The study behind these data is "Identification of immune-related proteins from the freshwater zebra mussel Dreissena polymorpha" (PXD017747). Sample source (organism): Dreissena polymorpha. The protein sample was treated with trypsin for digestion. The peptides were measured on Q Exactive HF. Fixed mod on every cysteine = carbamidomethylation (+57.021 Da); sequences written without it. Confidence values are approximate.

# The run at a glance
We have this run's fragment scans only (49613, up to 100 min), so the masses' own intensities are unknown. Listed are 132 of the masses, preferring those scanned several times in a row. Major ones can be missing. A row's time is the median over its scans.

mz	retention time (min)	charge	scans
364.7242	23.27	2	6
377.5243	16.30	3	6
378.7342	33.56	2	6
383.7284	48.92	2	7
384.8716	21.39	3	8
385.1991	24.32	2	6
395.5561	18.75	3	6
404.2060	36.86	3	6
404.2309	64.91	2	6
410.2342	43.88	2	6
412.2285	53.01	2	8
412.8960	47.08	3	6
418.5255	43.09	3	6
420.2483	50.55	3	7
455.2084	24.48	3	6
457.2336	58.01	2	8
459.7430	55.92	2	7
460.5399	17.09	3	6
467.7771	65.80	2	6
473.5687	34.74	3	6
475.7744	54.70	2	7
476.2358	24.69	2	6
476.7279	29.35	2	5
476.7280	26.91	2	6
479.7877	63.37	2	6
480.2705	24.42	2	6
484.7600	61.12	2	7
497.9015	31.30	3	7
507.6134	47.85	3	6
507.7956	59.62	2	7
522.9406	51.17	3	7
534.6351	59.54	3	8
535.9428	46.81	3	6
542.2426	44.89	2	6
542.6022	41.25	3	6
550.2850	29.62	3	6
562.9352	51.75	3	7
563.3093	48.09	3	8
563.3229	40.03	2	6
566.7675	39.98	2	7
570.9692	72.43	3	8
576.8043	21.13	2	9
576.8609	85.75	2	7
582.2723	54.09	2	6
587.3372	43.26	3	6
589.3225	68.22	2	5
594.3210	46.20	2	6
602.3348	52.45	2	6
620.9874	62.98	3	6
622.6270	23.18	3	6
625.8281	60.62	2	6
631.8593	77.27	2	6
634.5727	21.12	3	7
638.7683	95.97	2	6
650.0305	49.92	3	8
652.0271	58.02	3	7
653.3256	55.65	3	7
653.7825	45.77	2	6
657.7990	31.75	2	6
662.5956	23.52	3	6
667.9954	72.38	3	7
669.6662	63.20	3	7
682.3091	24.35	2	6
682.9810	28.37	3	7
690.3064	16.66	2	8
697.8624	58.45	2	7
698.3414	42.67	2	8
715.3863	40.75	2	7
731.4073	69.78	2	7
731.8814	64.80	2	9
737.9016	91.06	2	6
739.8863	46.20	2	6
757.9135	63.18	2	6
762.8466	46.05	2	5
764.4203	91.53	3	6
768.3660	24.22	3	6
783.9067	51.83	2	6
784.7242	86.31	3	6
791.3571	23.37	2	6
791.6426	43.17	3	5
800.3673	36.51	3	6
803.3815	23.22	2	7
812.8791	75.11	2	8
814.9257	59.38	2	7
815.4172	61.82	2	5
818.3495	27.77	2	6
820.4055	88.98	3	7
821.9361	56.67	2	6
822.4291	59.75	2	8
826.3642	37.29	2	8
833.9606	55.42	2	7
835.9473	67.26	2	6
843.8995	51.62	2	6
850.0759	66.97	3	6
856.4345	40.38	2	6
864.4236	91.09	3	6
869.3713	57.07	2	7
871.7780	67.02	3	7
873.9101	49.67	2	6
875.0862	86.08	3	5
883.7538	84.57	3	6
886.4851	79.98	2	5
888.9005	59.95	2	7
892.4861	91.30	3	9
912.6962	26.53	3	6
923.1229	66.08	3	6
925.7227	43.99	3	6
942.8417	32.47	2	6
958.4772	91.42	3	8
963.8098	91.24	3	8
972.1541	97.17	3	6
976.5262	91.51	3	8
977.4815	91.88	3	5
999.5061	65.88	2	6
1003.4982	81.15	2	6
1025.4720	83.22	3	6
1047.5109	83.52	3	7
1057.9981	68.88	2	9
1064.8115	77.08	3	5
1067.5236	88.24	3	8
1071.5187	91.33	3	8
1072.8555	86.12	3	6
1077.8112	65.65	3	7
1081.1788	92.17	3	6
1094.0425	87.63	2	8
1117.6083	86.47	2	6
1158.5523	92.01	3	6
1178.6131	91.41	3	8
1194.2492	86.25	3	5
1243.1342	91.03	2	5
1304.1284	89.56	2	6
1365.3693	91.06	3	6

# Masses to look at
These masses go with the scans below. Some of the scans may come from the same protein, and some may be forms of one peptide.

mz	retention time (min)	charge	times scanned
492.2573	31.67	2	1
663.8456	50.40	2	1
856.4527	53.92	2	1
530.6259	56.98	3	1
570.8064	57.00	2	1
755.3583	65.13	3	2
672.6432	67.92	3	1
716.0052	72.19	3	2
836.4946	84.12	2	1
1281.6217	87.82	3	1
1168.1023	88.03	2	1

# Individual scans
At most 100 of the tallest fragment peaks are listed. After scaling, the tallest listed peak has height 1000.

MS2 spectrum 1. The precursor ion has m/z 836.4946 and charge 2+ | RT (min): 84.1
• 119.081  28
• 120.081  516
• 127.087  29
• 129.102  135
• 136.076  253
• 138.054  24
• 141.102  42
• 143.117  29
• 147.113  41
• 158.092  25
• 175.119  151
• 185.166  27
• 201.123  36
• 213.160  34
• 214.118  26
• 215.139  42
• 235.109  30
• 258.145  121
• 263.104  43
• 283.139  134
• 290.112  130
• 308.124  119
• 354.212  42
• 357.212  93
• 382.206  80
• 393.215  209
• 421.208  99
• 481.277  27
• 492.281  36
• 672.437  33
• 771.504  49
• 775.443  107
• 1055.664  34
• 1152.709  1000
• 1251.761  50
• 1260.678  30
Peak annotations: 136.076 -> imm(Y), 158.092 -> y1-NH3+, 175.119 -> y1+, 185.166 -> internal-LV-CO, 213.160 -> internal-LV, 215.139 -> internal-TI, 258.145 -> internal-SGL, 283.139 -> internal-PNA, 290.112 -> b3-H2O+, 308.124 -> b3+, 357.212 -> internal-SGLV, 382.206 -> internal-VPNA, 393.215 -> a4+, 421.208 -> b4+, 481.277 -> internal-PNAVV, 672.437 -> y6+, 771.504 -> y7+, 1055.664 -> y10+, 1152.709 -> y11+, 1251.761 -> y12+
ID: YSGLVPNAVVLVATIR
Probability: 90%

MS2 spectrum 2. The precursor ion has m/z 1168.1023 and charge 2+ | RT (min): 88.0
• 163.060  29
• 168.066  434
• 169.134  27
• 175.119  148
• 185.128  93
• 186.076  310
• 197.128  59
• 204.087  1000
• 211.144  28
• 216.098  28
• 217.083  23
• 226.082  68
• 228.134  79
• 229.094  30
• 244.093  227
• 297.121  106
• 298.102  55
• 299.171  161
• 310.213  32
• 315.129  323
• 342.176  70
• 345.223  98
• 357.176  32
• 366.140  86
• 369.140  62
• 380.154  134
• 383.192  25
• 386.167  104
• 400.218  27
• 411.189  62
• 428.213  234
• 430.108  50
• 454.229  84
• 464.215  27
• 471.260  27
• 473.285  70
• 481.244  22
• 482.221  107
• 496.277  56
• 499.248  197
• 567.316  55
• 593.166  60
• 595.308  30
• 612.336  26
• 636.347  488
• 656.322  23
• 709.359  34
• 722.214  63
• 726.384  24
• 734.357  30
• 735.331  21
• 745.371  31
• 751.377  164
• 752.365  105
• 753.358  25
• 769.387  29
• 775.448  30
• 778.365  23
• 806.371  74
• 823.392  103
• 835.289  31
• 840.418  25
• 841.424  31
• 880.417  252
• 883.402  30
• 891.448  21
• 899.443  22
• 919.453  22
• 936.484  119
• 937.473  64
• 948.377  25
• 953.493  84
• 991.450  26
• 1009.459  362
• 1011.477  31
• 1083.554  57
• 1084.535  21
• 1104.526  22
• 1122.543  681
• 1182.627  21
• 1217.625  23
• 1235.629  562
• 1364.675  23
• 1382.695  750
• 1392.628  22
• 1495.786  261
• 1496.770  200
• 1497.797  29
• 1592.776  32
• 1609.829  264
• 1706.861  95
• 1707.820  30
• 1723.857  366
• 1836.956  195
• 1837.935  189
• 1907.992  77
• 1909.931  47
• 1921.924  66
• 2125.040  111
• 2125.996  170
Peak annotations: 175.119 -> y1+, 185.128 -> b2+, 216.098 -> internal-NE-CO, 226.082 -> internal-NE-H2O, 228.134 -> internal-IN, 229.094 -> internal-NN, 244.093 -> internal-NE, 297.121 -> internal-NEA-H2O, 299.171 -> b3+, 315.129 -> internal-NEA, 342.176 -> internal-LNN, 345.223 -> y3+, 357.176 -> internal-INE, 400.218 -> a4+, 411.189 -> b4-NH3+, 428.213 -> b4+, 471.260 -> a5+, 473.285 -> y4+, 481.244 -> b5-H2O+, 482.221 -> b5-NH3+, 499.248 -> b5+, 595.308 -> b6-NH3+, 612.336 -> b6+, 636.347 -> y5+, 709.359 -> b7-NH3+, 726.384 -> b7+, 734.357 -> y6-NH3+, 751.377 -> y6+, 823.392 -> b8-NH3+, 840.418 -> b8+, 880.417 -> y7+, 936.484 -> b9-NH3+, 953.493 -> b9+, 991.450 -> y8-H2O+, 1009.459 -> y8+, 1083.554 -> b10-NH3+, 1104.526 -> y9-H2O+, 1122.543 -> y9+, 1217.625 -> y10-H2O+, 1235.629 -> y10+, 1364.675 -> y11-H2O+, 1382.695 -> y11+, 1495.786 -> y12+, 1592.776 -> y13-NH3+, 1609.829 -> y13+, 1706.861 -> y14-NH3+, 1723.857 -> y14+, 1836.956 -> y15+, 1907.992 -> y16+
ID: AINEALNNLFILEEDYQGLR
Probability: 99%

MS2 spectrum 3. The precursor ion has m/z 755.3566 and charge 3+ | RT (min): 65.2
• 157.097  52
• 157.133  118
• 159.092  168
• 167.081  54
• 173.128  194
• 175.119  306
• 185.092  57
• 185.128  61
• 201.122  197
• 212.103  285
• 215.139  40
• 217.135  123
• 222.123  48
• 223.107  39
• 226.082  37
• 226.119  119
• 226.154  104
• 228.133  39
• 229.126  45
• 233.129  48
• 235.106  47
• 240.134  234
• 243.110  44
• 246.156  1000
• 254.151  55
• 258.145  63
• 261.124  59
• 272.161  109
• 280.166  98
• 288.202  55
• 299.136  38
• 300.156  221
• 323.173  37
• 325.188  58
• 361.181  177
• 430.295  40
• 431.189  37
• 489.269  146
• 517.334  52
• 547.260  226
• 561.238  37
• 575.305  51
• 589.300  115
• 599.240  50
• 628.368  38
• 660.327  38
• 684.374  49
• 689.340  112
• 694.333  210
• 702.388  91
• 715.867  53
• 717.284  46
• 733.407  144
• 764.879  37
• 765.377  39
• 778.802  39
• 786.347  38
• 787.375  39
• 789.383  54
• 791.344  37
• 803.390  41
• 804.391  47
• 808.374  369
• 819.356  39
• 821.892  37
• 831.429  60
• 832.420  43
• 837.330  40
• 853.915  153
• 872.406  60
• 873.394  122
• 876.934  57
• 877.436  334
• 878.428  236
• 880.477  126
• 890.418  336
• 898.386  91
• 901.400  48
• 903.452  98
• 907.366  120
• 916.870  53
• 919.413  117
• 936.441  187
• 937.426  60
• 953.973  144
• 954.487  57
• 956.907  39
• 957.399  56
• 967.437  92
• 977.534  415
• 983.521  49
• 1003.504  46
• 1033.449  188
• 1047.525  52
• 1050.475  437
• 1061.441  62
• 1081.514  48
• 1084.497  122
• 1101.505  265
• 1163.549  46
Peak annotations: 157.097 -> internal-SP-CO, 159.092 -> imm(W), 167.081 -> internal-SP-H2O, 175.119 -> y1+, 185.092 -> internal-SP, 212.103 -> internal-PN, 226.154 -> b2+, 228.133 -> internal-NI, 229.126 -> y2-NH3+, 233.129 -> internal-PY-CO, 243.110 -> internal-NQ, 246.156 -> y2+, 261.124 -> internal-PY, 299.136 -> internal-NSP, 325.188 -> internal-PNI, 361.181 -> y3+, 547.260 -> y4+, 575.305 -> b4+, 689.340 -> b5+, 694.333 -> y5+, 786.347 -> b6-NH3+, 791.344 -> y6-NH3+, 803.390 -> b6+, 808.374 -> y6+, 872.406 -> b7-H2O+, 873.394 -> b7-NH3+, 890.418 -> b7+, 919.413 -> y7-NH3+, 936.441 -> y7+, 1033.449 -> y8-NH3+, 1050.475 -> y8+, 1084.497 -> b9-NH3+, 1101.505 -> b9+, 1163.549 -> y9+
ID: KPYWNNSPNINQNFWDAR
Probability: 99%

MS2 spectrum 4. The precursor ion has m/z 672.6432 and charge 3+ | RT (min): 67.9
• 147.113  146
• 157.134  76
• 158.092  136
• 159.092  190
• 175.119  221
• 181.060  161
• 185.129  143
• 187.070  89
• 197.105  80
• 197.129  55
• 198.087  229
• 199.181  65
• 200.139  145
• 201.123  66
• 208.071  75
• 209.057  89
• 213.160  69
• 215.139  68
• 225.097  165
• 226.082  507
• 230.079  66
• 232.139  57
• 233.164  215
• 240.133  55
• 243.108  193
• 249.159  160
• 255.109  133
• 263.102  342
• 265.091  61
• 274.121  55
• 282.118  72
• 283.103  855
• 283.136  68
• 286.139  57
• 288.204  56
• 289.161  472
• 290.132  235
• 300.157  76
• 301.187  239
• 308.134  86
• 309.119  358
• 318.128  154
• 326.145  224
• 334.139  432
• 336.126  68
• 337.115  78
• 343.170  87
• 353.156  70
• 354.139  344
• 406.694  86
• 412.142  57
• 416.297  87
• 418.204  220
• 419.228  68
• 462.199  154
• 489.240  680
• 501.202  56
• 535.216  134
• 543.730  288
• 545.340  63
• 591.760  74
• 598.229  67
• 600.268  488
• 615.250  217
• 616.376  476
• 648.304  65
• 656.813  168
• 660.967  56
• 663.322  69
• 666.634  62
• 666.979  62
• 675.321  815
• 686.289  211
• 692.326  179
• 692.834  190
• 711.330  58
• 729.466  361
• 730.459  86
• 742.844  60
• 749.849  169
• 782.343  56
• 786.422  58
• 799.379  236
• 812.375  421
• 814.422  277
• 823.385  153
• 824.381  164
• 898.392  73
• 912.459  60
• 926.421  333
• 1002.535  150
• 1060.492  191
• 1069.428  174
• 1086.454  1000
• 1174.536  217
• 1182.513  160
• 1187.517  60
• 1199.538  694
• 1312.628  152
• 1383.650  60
Peak annotations: 157.134 -> internal-AI-CO, 158.092 -> y1-NH3+, 159.092 -> imm(W), 175.119 -> y1+, 185.129 -> internal-AI, 187.070 -> internal-DA, 225.097 -> b2-H2O+, 226.082 -> b2-NH3+, 232.139 -> y2+, 243.108 -> b2+, 263.102 -> internal-FD, 274.121 -> internal-IC, 282.118 -> b3-H2O+, 283.103 -> b3-NH3+, 289.161 -> y3+, 300.157 -> internal-DAI, 334.139 -> internal-AFD, 353.156 -> b4-H2O+, 354.139 -> b4-NH3+, 406.694 -> y7++, 412.142 -> internal-CNH, 418.204 -> y4+, 489.240 -> y5+, 501.202 -> b5-NH3+, 535.216 -> y9-NH3++, 543.730 -> y9++, 591.760 -> y10-NH3++, 600.268 -> y10++, 615.250 -> b6-H2O+, 648.304 -> y11-NH3++, 656.813 -> y11++, 666.634 -> precursor-H2O+++, 666.979 -> precursor-NH3+++, 675.321 -> y6+, 686.289 -> b7-H2O+, 692.326 -> y12++, 692.834 -> y12++ M+1, 749.849 -> y13++, 799.379 -> b8-H2O+, 812.375 -> y7+, 823.385 -> y14++, 912.459 -> b9-H2O+, 926.421 -> y8+, 1069.428 -> y9-NH3+, 1086.454 -> y9+, 1182.513 -> y10-NH3+, 1187.517 -> b11-NH3+, 1199.538 -> y10+, 1312.628 -> y11+, 1383.650 -> y12+
ID: QNGAFDAIICNHWAEGGR
Probability: 99%

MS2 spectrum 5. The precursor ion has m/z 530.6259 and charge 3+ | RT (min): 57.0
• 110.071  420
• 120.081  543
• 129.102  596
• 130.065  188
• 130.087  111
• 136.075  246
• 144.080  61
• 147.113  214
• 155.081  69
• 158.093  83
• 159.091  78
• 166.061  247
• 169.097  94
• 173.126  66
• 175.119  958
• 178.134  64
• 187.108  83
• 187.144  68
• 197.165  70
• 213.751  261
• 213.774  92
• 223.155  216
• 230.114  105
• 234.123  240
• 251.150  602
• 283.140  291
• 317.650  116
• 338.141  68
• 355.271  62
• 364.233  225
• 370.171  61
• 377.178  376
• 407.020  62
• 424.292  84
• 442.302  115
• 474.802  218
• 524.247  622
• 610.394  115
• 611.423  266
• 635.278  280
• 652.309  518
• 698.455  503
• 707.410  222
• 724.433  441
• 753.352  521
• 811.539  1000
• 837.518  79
Peak annotations: 120.081 -> imm(F), 158.093 -> y1-NH3+, 169.097 -> internal-PA, 175.119 -> y1+, 230.114 -> internal-TQ, 283.140 -> internal-PAN, 317.650 -> y5-H2O++, 355.271 -> b3+, 370.171 -> internal-SPAN, 377.178 -> y3+, 424.292 -> b4-H2O+, 442.302 -> b4+, 524.247 -> y4+, 610.394 -> b6+, 635.278 -> y5-NH3+, 652.309 -> y5+, 707.410 -> b7-NH3+, 724.433 -> b7+, 753.352 -> y6+, 837.518 -> b8+
ID: KLISPANLTQFSDR
Probability: 99%

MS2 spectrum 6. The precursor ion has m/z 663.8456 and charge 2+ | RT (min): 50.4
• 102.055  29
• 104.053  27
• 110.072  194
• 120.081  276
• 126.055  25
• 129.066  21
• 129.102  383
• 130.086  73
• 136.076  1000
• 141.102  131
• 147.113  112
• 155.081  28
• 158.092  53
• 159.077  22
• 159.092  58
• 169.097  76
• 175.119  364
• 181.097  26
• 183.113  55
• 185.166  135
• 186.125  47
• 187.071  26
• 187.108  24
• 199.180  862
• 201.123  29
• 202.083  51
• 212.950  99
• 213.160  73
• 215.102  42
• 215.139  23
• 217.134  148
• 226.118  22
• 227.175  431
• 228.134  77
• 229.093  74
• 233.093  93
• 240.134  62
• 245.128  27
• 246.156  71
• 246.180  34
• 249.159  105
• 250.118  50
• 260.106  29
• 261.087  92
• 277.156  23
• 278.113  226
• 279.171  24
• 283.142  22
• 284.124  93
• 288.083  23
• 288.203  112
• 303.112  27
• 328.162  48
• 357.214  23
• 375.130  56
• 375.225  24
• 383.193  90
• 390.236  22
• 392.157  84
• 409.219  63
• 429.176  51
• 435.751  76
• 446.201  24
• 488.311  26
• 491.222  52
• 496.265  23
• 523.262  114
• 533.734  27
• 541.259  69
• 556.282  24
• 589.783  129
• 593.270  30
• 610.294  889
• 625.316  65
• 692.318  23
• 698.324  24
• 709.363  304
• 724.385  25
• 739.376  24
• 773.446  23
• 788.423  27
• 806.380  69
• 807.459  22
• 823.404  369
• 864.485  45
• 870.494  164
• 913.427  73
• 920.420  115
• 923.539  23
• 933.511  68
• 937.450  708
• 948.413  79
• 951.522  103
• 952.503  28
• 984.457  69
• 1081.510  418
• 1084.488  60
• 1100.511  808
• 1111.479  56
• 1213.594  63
Peak annotations: 136.076 -> imm(Y), 158.092 -> y1-NH3+, 169.097 -> internal-VS-H2O, 175.119 -> y1+, 187.108 -> internal-VS, 199.180 -> a2+, 202.083 -> internal-SN, 227.175 -> b2+, 229.093 -> internal-NN, 246.156 -> y2+, 249.159 -> internal-LY-CO, 250.118 -> internal-YN-CO, 277.156 -> internal-LY, 278.113 -> internal-YN, 328.162 -> internal-NNV, 390.236 -> b3+, 392.157 -> internal-YNN, 409.219 -> y3+, 491.222 -> internal-YNNV, 523.262 -> y4+, 593.270 -> y5-NH3+, 610.294 -> y5+, 709.363 -> y6+, 806.380 -> y7-NH3+, 823.404 -> y7+, 920.420 -> y8-NH3+, 937.450 -> y8+, 1100.511 -> y9+, 1213.594 -> y10+
ID: LLYNNVSNYAR
Probability: 99%

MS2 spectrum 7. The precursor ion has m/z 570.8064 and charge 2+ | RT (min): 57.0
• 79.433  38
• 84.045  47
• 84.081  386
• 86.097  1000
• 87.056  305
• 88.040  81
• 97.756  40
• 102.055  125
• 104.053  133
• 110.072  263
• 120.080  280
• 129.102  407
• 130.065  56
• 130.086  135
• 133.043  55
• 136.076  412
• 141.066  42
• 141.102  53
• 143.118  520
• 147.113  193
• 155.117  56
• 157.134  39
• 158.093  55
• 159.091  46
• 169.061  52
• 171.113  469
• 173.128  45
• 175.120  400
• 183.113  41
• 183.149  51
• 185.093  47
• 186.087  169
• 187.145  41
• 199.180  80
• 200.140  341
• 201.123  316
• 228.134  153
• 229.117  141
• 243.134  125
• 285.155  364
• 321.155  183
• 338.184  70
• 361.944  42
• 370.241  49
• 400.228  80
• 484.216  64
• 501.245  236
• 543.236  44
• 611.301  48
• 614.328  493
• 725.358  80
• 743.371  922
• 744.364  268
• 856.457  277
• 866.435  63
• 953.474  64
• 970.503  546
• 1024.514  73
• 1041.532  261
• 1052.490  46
Peak annotations: 84.045 -> imm(E-H2O), 86.097 -> imm(L/I), 87.056 -> imm(N), 102.055 -> imm(E), 136.076 -> imm(Y), 143.118 -> a2+, 158.093 -> y1-NH3+, 171.113 -> b2+, 175.120 -> y1+, 186.087 -> internal-AN, 200.140 -> internal-NI-CO, 228.134 -> internal-NI, 243.134 -> internal-IE, 285.155 -> b3+, 321.155 -> y2-NH3+, 338.184 -> y2+, 484.216 -> y3-NH3+, 501.245 -> y3+, 614.328 -> y4+, 725.358 -> y5-H2O+, 743.371 -> y5+, 856.457 -> y6+, 953.474 -> y7-NH3+, 970.503 -> y7+, 1024.514 -> y8-NH3+, 1041.532 -> y8+
ID: VANIELYYR
Probability: 99%

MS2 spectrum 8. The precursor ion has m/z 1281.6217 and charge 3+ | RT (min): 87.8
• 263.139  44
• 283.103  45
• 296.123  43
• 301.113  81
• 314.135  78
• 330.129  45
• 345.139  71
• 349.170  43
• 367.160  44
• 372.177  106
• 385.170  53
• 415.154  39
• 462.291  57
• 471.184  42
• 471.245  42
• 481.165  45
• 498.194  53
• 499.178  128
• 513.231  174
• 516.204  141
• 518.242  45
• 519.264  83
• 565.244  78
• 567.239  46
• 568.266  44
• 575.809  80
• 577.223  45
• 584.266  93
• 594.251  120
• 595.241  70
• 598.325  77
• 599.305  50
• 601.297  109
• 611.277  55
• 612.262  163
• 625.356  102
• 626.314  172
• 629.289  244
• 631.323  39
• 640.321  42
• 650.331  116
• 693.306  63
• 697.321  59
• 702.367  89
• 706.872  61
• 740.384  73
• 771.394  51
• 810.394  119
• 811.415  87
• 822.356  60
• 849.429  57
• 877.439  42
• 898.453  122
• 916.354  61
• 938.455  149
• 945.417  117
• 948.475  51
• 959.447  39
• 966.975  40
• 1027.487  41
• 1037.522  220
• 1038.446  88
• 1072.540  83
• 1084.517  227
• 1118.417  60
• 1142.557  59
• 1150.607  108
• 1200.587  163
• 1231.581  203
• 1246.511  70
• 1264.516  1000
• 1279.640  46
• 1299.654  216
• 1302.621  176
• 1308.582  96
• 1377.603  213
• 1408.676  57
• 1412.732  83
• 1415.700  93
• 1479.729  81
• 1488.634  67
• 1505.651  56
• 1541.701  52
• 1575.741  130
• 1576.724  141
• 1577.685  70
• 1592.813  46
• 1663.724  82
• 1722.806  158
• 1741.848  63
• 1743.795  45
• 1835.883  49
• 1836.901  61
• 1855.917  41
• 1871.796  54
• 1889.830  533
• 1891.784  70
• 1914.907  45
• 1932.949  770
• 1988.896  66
Peak annotations: -
ID: unknown
Some peaks fit a peptide that may have been co-isolated: TNEGNIPIFCLAFGESADYTLTK [z=2] - 345.139 -> b3+, 462.291 -> y4+, 516.204 -> b5+, 625.356 -> y5+, 629.289 -> b6+, 740.384 -> y6+, 811.415 -> y7+, 898.453 -> y8+, 1027.487 -> y9+, 1084.517 -> y10+, 1231.581 -> y11+, 1302.621 -> y12+, 1415.700 -> y13+, 1575.741 -> y14+, 1722.806 -> y15+, 1835.883 -> y16+, 1932.949 -> y17+

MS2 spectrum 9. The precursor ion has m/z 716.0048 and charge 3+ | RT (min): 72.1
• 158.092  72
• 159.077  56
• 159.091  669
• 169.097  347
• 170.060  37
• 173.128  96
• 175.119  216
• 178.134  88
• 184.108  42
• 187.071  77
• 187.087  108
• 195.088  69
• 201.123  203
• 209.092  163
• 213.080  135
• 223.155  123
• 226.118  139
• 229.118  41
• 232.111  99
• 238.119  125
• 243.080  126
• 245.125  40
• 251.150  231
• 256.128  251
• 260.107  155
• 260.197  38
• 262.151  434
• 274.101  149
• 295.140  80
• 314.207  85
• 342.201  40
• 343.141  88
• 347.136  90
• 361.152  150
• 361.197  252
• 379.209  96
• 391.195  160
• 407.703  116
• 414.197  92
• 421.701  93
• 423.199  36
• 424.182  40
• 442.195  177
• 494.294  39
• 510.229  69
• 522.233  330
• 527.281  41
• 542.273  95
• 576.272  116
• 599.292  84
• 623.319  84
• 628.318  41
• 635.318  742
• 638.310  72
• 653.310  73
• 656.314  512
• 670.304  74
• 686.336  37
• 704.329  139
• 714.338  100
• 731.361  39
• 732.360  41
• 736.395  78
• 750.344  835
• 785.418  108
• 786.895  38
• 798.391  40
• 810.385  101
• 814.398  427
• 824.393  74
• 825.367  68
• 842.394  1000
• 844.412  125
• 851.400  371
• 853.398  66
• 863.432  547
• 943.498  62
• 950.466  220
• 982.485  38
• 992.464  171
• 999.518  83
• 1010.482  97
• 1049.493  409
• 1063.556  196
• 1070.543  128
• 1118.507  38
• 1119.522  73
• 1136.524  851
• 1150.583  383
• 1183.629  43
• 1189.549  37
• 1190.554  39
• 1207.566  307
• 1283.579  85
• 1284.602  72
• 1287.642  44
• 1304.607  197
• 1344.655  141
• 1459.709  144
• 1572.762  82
Peak annotations: 158.092 -> y1-NH3+, 159.077 -> internal-AS, 159.091 -> imm(W), 169.097 -> internal-PA, 175.119 -> y1+, 187.071 -> internal-GE, 201.123 -> internal-ID-CO, 223.155 -> a2+, 229.118 -> internal-ID, 238.119 -> internal-PAS-H2O, 245.125 -> y2-NH3+, 251.150 -> b2+, 256.128 -> internal-PAS, 262.151 -> y2+, 274.101 -> internal-SGE, 342.201 -> internal-IDI, 361.197 -> b3-H2O+, 379.209 -> b3+, 391.195 -> y3+, 421.701 -> b7++, 442.195 -> internal-PASGE, 522.233 -> y4+, 542.273 -> b4+, 599.292 -> b5+, 628.318 -> a6+, 635.318 -> y5+, 638.310 -> b6-H2O+, 656.314 -> b6+, 750.344 -> y6+, 814.398 -> a7+, 825.367 -> b7-NH3+, 842.394 -> b7+, 863.432 -> y7+, 982.485 -> a9+, 992.464 -> y8+, 1010.482 -> b9+, 1049.493 -> y9+, 1118.507 -> y10-H2O+, 1136.524 -> y10+, 1189.549 -> y11-H2O+, 1190.554 -> y11-H2O+ M+1, 1207.566 -> y11+, 1283.579 -> b12+, 1304.607 -> y12+
ID: HLQYGGWPASGEIDIMESR
Probability: 99%

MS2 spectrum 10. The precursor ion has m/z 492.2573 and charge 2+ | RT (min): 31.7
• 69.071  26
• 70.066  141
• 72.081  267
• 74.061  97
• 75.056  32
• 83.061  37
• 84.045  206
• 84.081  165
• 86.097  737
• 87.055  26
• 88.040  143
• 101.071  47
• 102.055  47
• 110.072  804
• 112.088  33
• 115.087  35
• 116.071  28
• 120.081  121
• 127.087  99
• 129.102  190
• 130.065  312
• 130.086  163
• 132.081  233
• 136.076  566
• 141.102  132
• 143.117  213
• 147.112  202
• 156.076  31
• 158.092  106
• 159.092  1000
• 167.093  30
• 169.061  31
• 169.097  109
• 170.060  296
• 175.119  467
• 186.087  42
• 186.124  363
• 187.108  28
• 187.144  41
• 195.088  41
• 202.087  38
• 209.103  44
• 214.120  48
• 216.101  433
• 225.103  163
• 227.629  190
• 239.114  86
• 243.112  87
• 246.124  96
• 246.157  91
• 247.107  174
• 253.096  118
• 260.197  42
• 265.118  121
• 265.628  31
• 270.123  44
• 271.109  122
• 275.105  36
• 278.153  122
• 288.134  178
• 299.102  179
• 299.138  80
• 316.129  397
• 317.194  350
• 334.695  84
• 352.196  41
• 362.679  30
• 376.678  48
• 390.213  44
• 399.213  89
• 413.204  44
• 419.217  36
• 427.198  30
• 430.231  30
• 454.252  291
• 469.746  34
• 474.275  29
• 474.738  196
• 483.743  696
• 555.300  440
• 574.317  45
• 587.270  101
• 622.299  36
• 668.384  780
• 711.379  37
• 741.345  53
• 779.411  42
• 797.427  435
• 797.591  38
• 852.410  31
Peak annotations: 74.061 -> imm(T), 84.045 -> imm(E-H2O), 86.097 -> imm(L/I), 102.055 -> imm(E), 110.072 -> imm(H), 112.088 -> imm(R-NH3), 158.092 -> y1-NH3+, 159.092 -> imm(W), 175.119 -> y1+, 209.103 -> internal-HA, 227.629 -> y4++, 239.114 -> internal-TH, 246.157 -> y2+, 278.153 -> y5++, 288.134 -> a2+, 316.129 -> b2+, 317.194 -> y3+, 334.695 -> y6++, 352.196 -> internal-LTH, 390.213 -> y7-H2O++, 399.213 -> y7++, 454.252 -> y4+, 483.743 -> precursor-NH3++, 555.300 -> y5+, 668.384 -> y6+, 779.411 -> y7-H2O+, 797.427 -> y7+
ID: WELTHAAR
Probability: 99%

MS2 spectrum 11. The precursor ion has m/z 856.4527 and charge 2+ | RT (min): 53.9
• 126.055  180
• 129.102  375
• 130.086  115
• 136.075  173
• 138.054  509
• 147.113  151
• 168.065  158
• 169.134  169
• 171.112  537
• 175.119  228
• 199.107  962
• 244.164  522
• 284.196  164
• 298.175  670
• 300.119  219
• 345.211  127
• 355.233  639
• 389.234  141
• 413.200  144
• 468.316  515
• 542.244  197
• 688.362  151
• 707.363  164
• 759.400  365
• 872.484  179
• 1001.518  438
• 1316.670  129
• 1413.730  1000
Peak annotations: 129.102 -> y1-H2O+, 130.086 -> y1-NH3+, 147.113 -> y1+, 171.112 -> a2+, 199.107 -> b2+, 244.164 -> y2+, 298.175 -> b3+, 300.119 -> internal-PSD, 345.211 -> y3+, 413.200 -> internal-PSDI, 542.244 -> internal-PSDIE, 688.362 -> y6+, 707.363 -> y13++, 759.400 -> y7+, 872.484 -> y8+, 1001.518 -> y9+, 1316.670 -> y12+, 1413.730 -> y13+
ID: TPVPSDIEIAQSQTPK at M+1
Probability: 99%

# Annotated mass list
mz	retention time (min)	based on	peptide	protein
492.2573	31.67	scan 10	WELTHAAR	GH16 domain-containing protein (A0A9D4DRI8)
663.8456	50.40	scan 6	LLYNNVSNYAR	Clathrin heavy chain (A0A9D4N2J7)
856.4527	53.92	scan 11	TPVPSDIEIAQSQTPK at M+1	C-1-tetrahydrofolate synthase, cytoplasmic (A0A9D4KVM2)
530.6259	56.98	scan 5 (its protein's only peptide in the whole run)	KLISPANLTQFSDR	Arpin (A0A9D4R299) (rests on one peptide)
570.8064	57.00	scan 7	VANIELYYR	Clathrin heavy chain (A0A9D4N2J7)
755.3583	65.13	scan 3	KPYWNNSPNINQNFWDAR	GH16 domain-containing protein (A0A9D4DRI8)
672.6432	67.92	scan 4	QNGAFDAIICNHWAEGGR	C-1-tetrahydrofolate synthase, cytoplasmic (A0A9D4KVM2)
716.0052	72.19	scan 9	HLQYGGWPASGEIDIMESR	GH16 domain-containing protein (A0A9D4DRI8)
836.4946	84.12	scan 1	YSGLVPNAVVLVATIR	C-1-tetrahydrofolate synthase, cytoplasmic (A0A9D4KVM2)
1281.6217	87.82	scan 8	unknown	-
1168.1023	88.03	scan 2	AINEALNNLFILEEDYQGLR	Clathrin heavy chain (A0A9D4N2J7)

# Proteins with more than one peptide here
- Scans 1, 4 and 11: 3 peptides of C-1-tetrahydrofolate synthase, cytoplasmic (DPMN_089028, A0A9D4KVM2). These scans cover residues 235-250, 608-623 and 697-714 of its 856 residues.
- Scans 2, 6 and 7: 3 peptides of Clathrin heavy chain (DPMN_010657, A0A9D4N2J7). These scans cover residues 518-528, 700-708 and 764-783 of its 974 residues.
- Scans 3, 9 and 10: 3 peptides of GH16 domain-containing protein (DPMN_188878, A0A9D4DRI8). These scans cover residues 284-302, 335-342 and 432-449 of its 473 residues.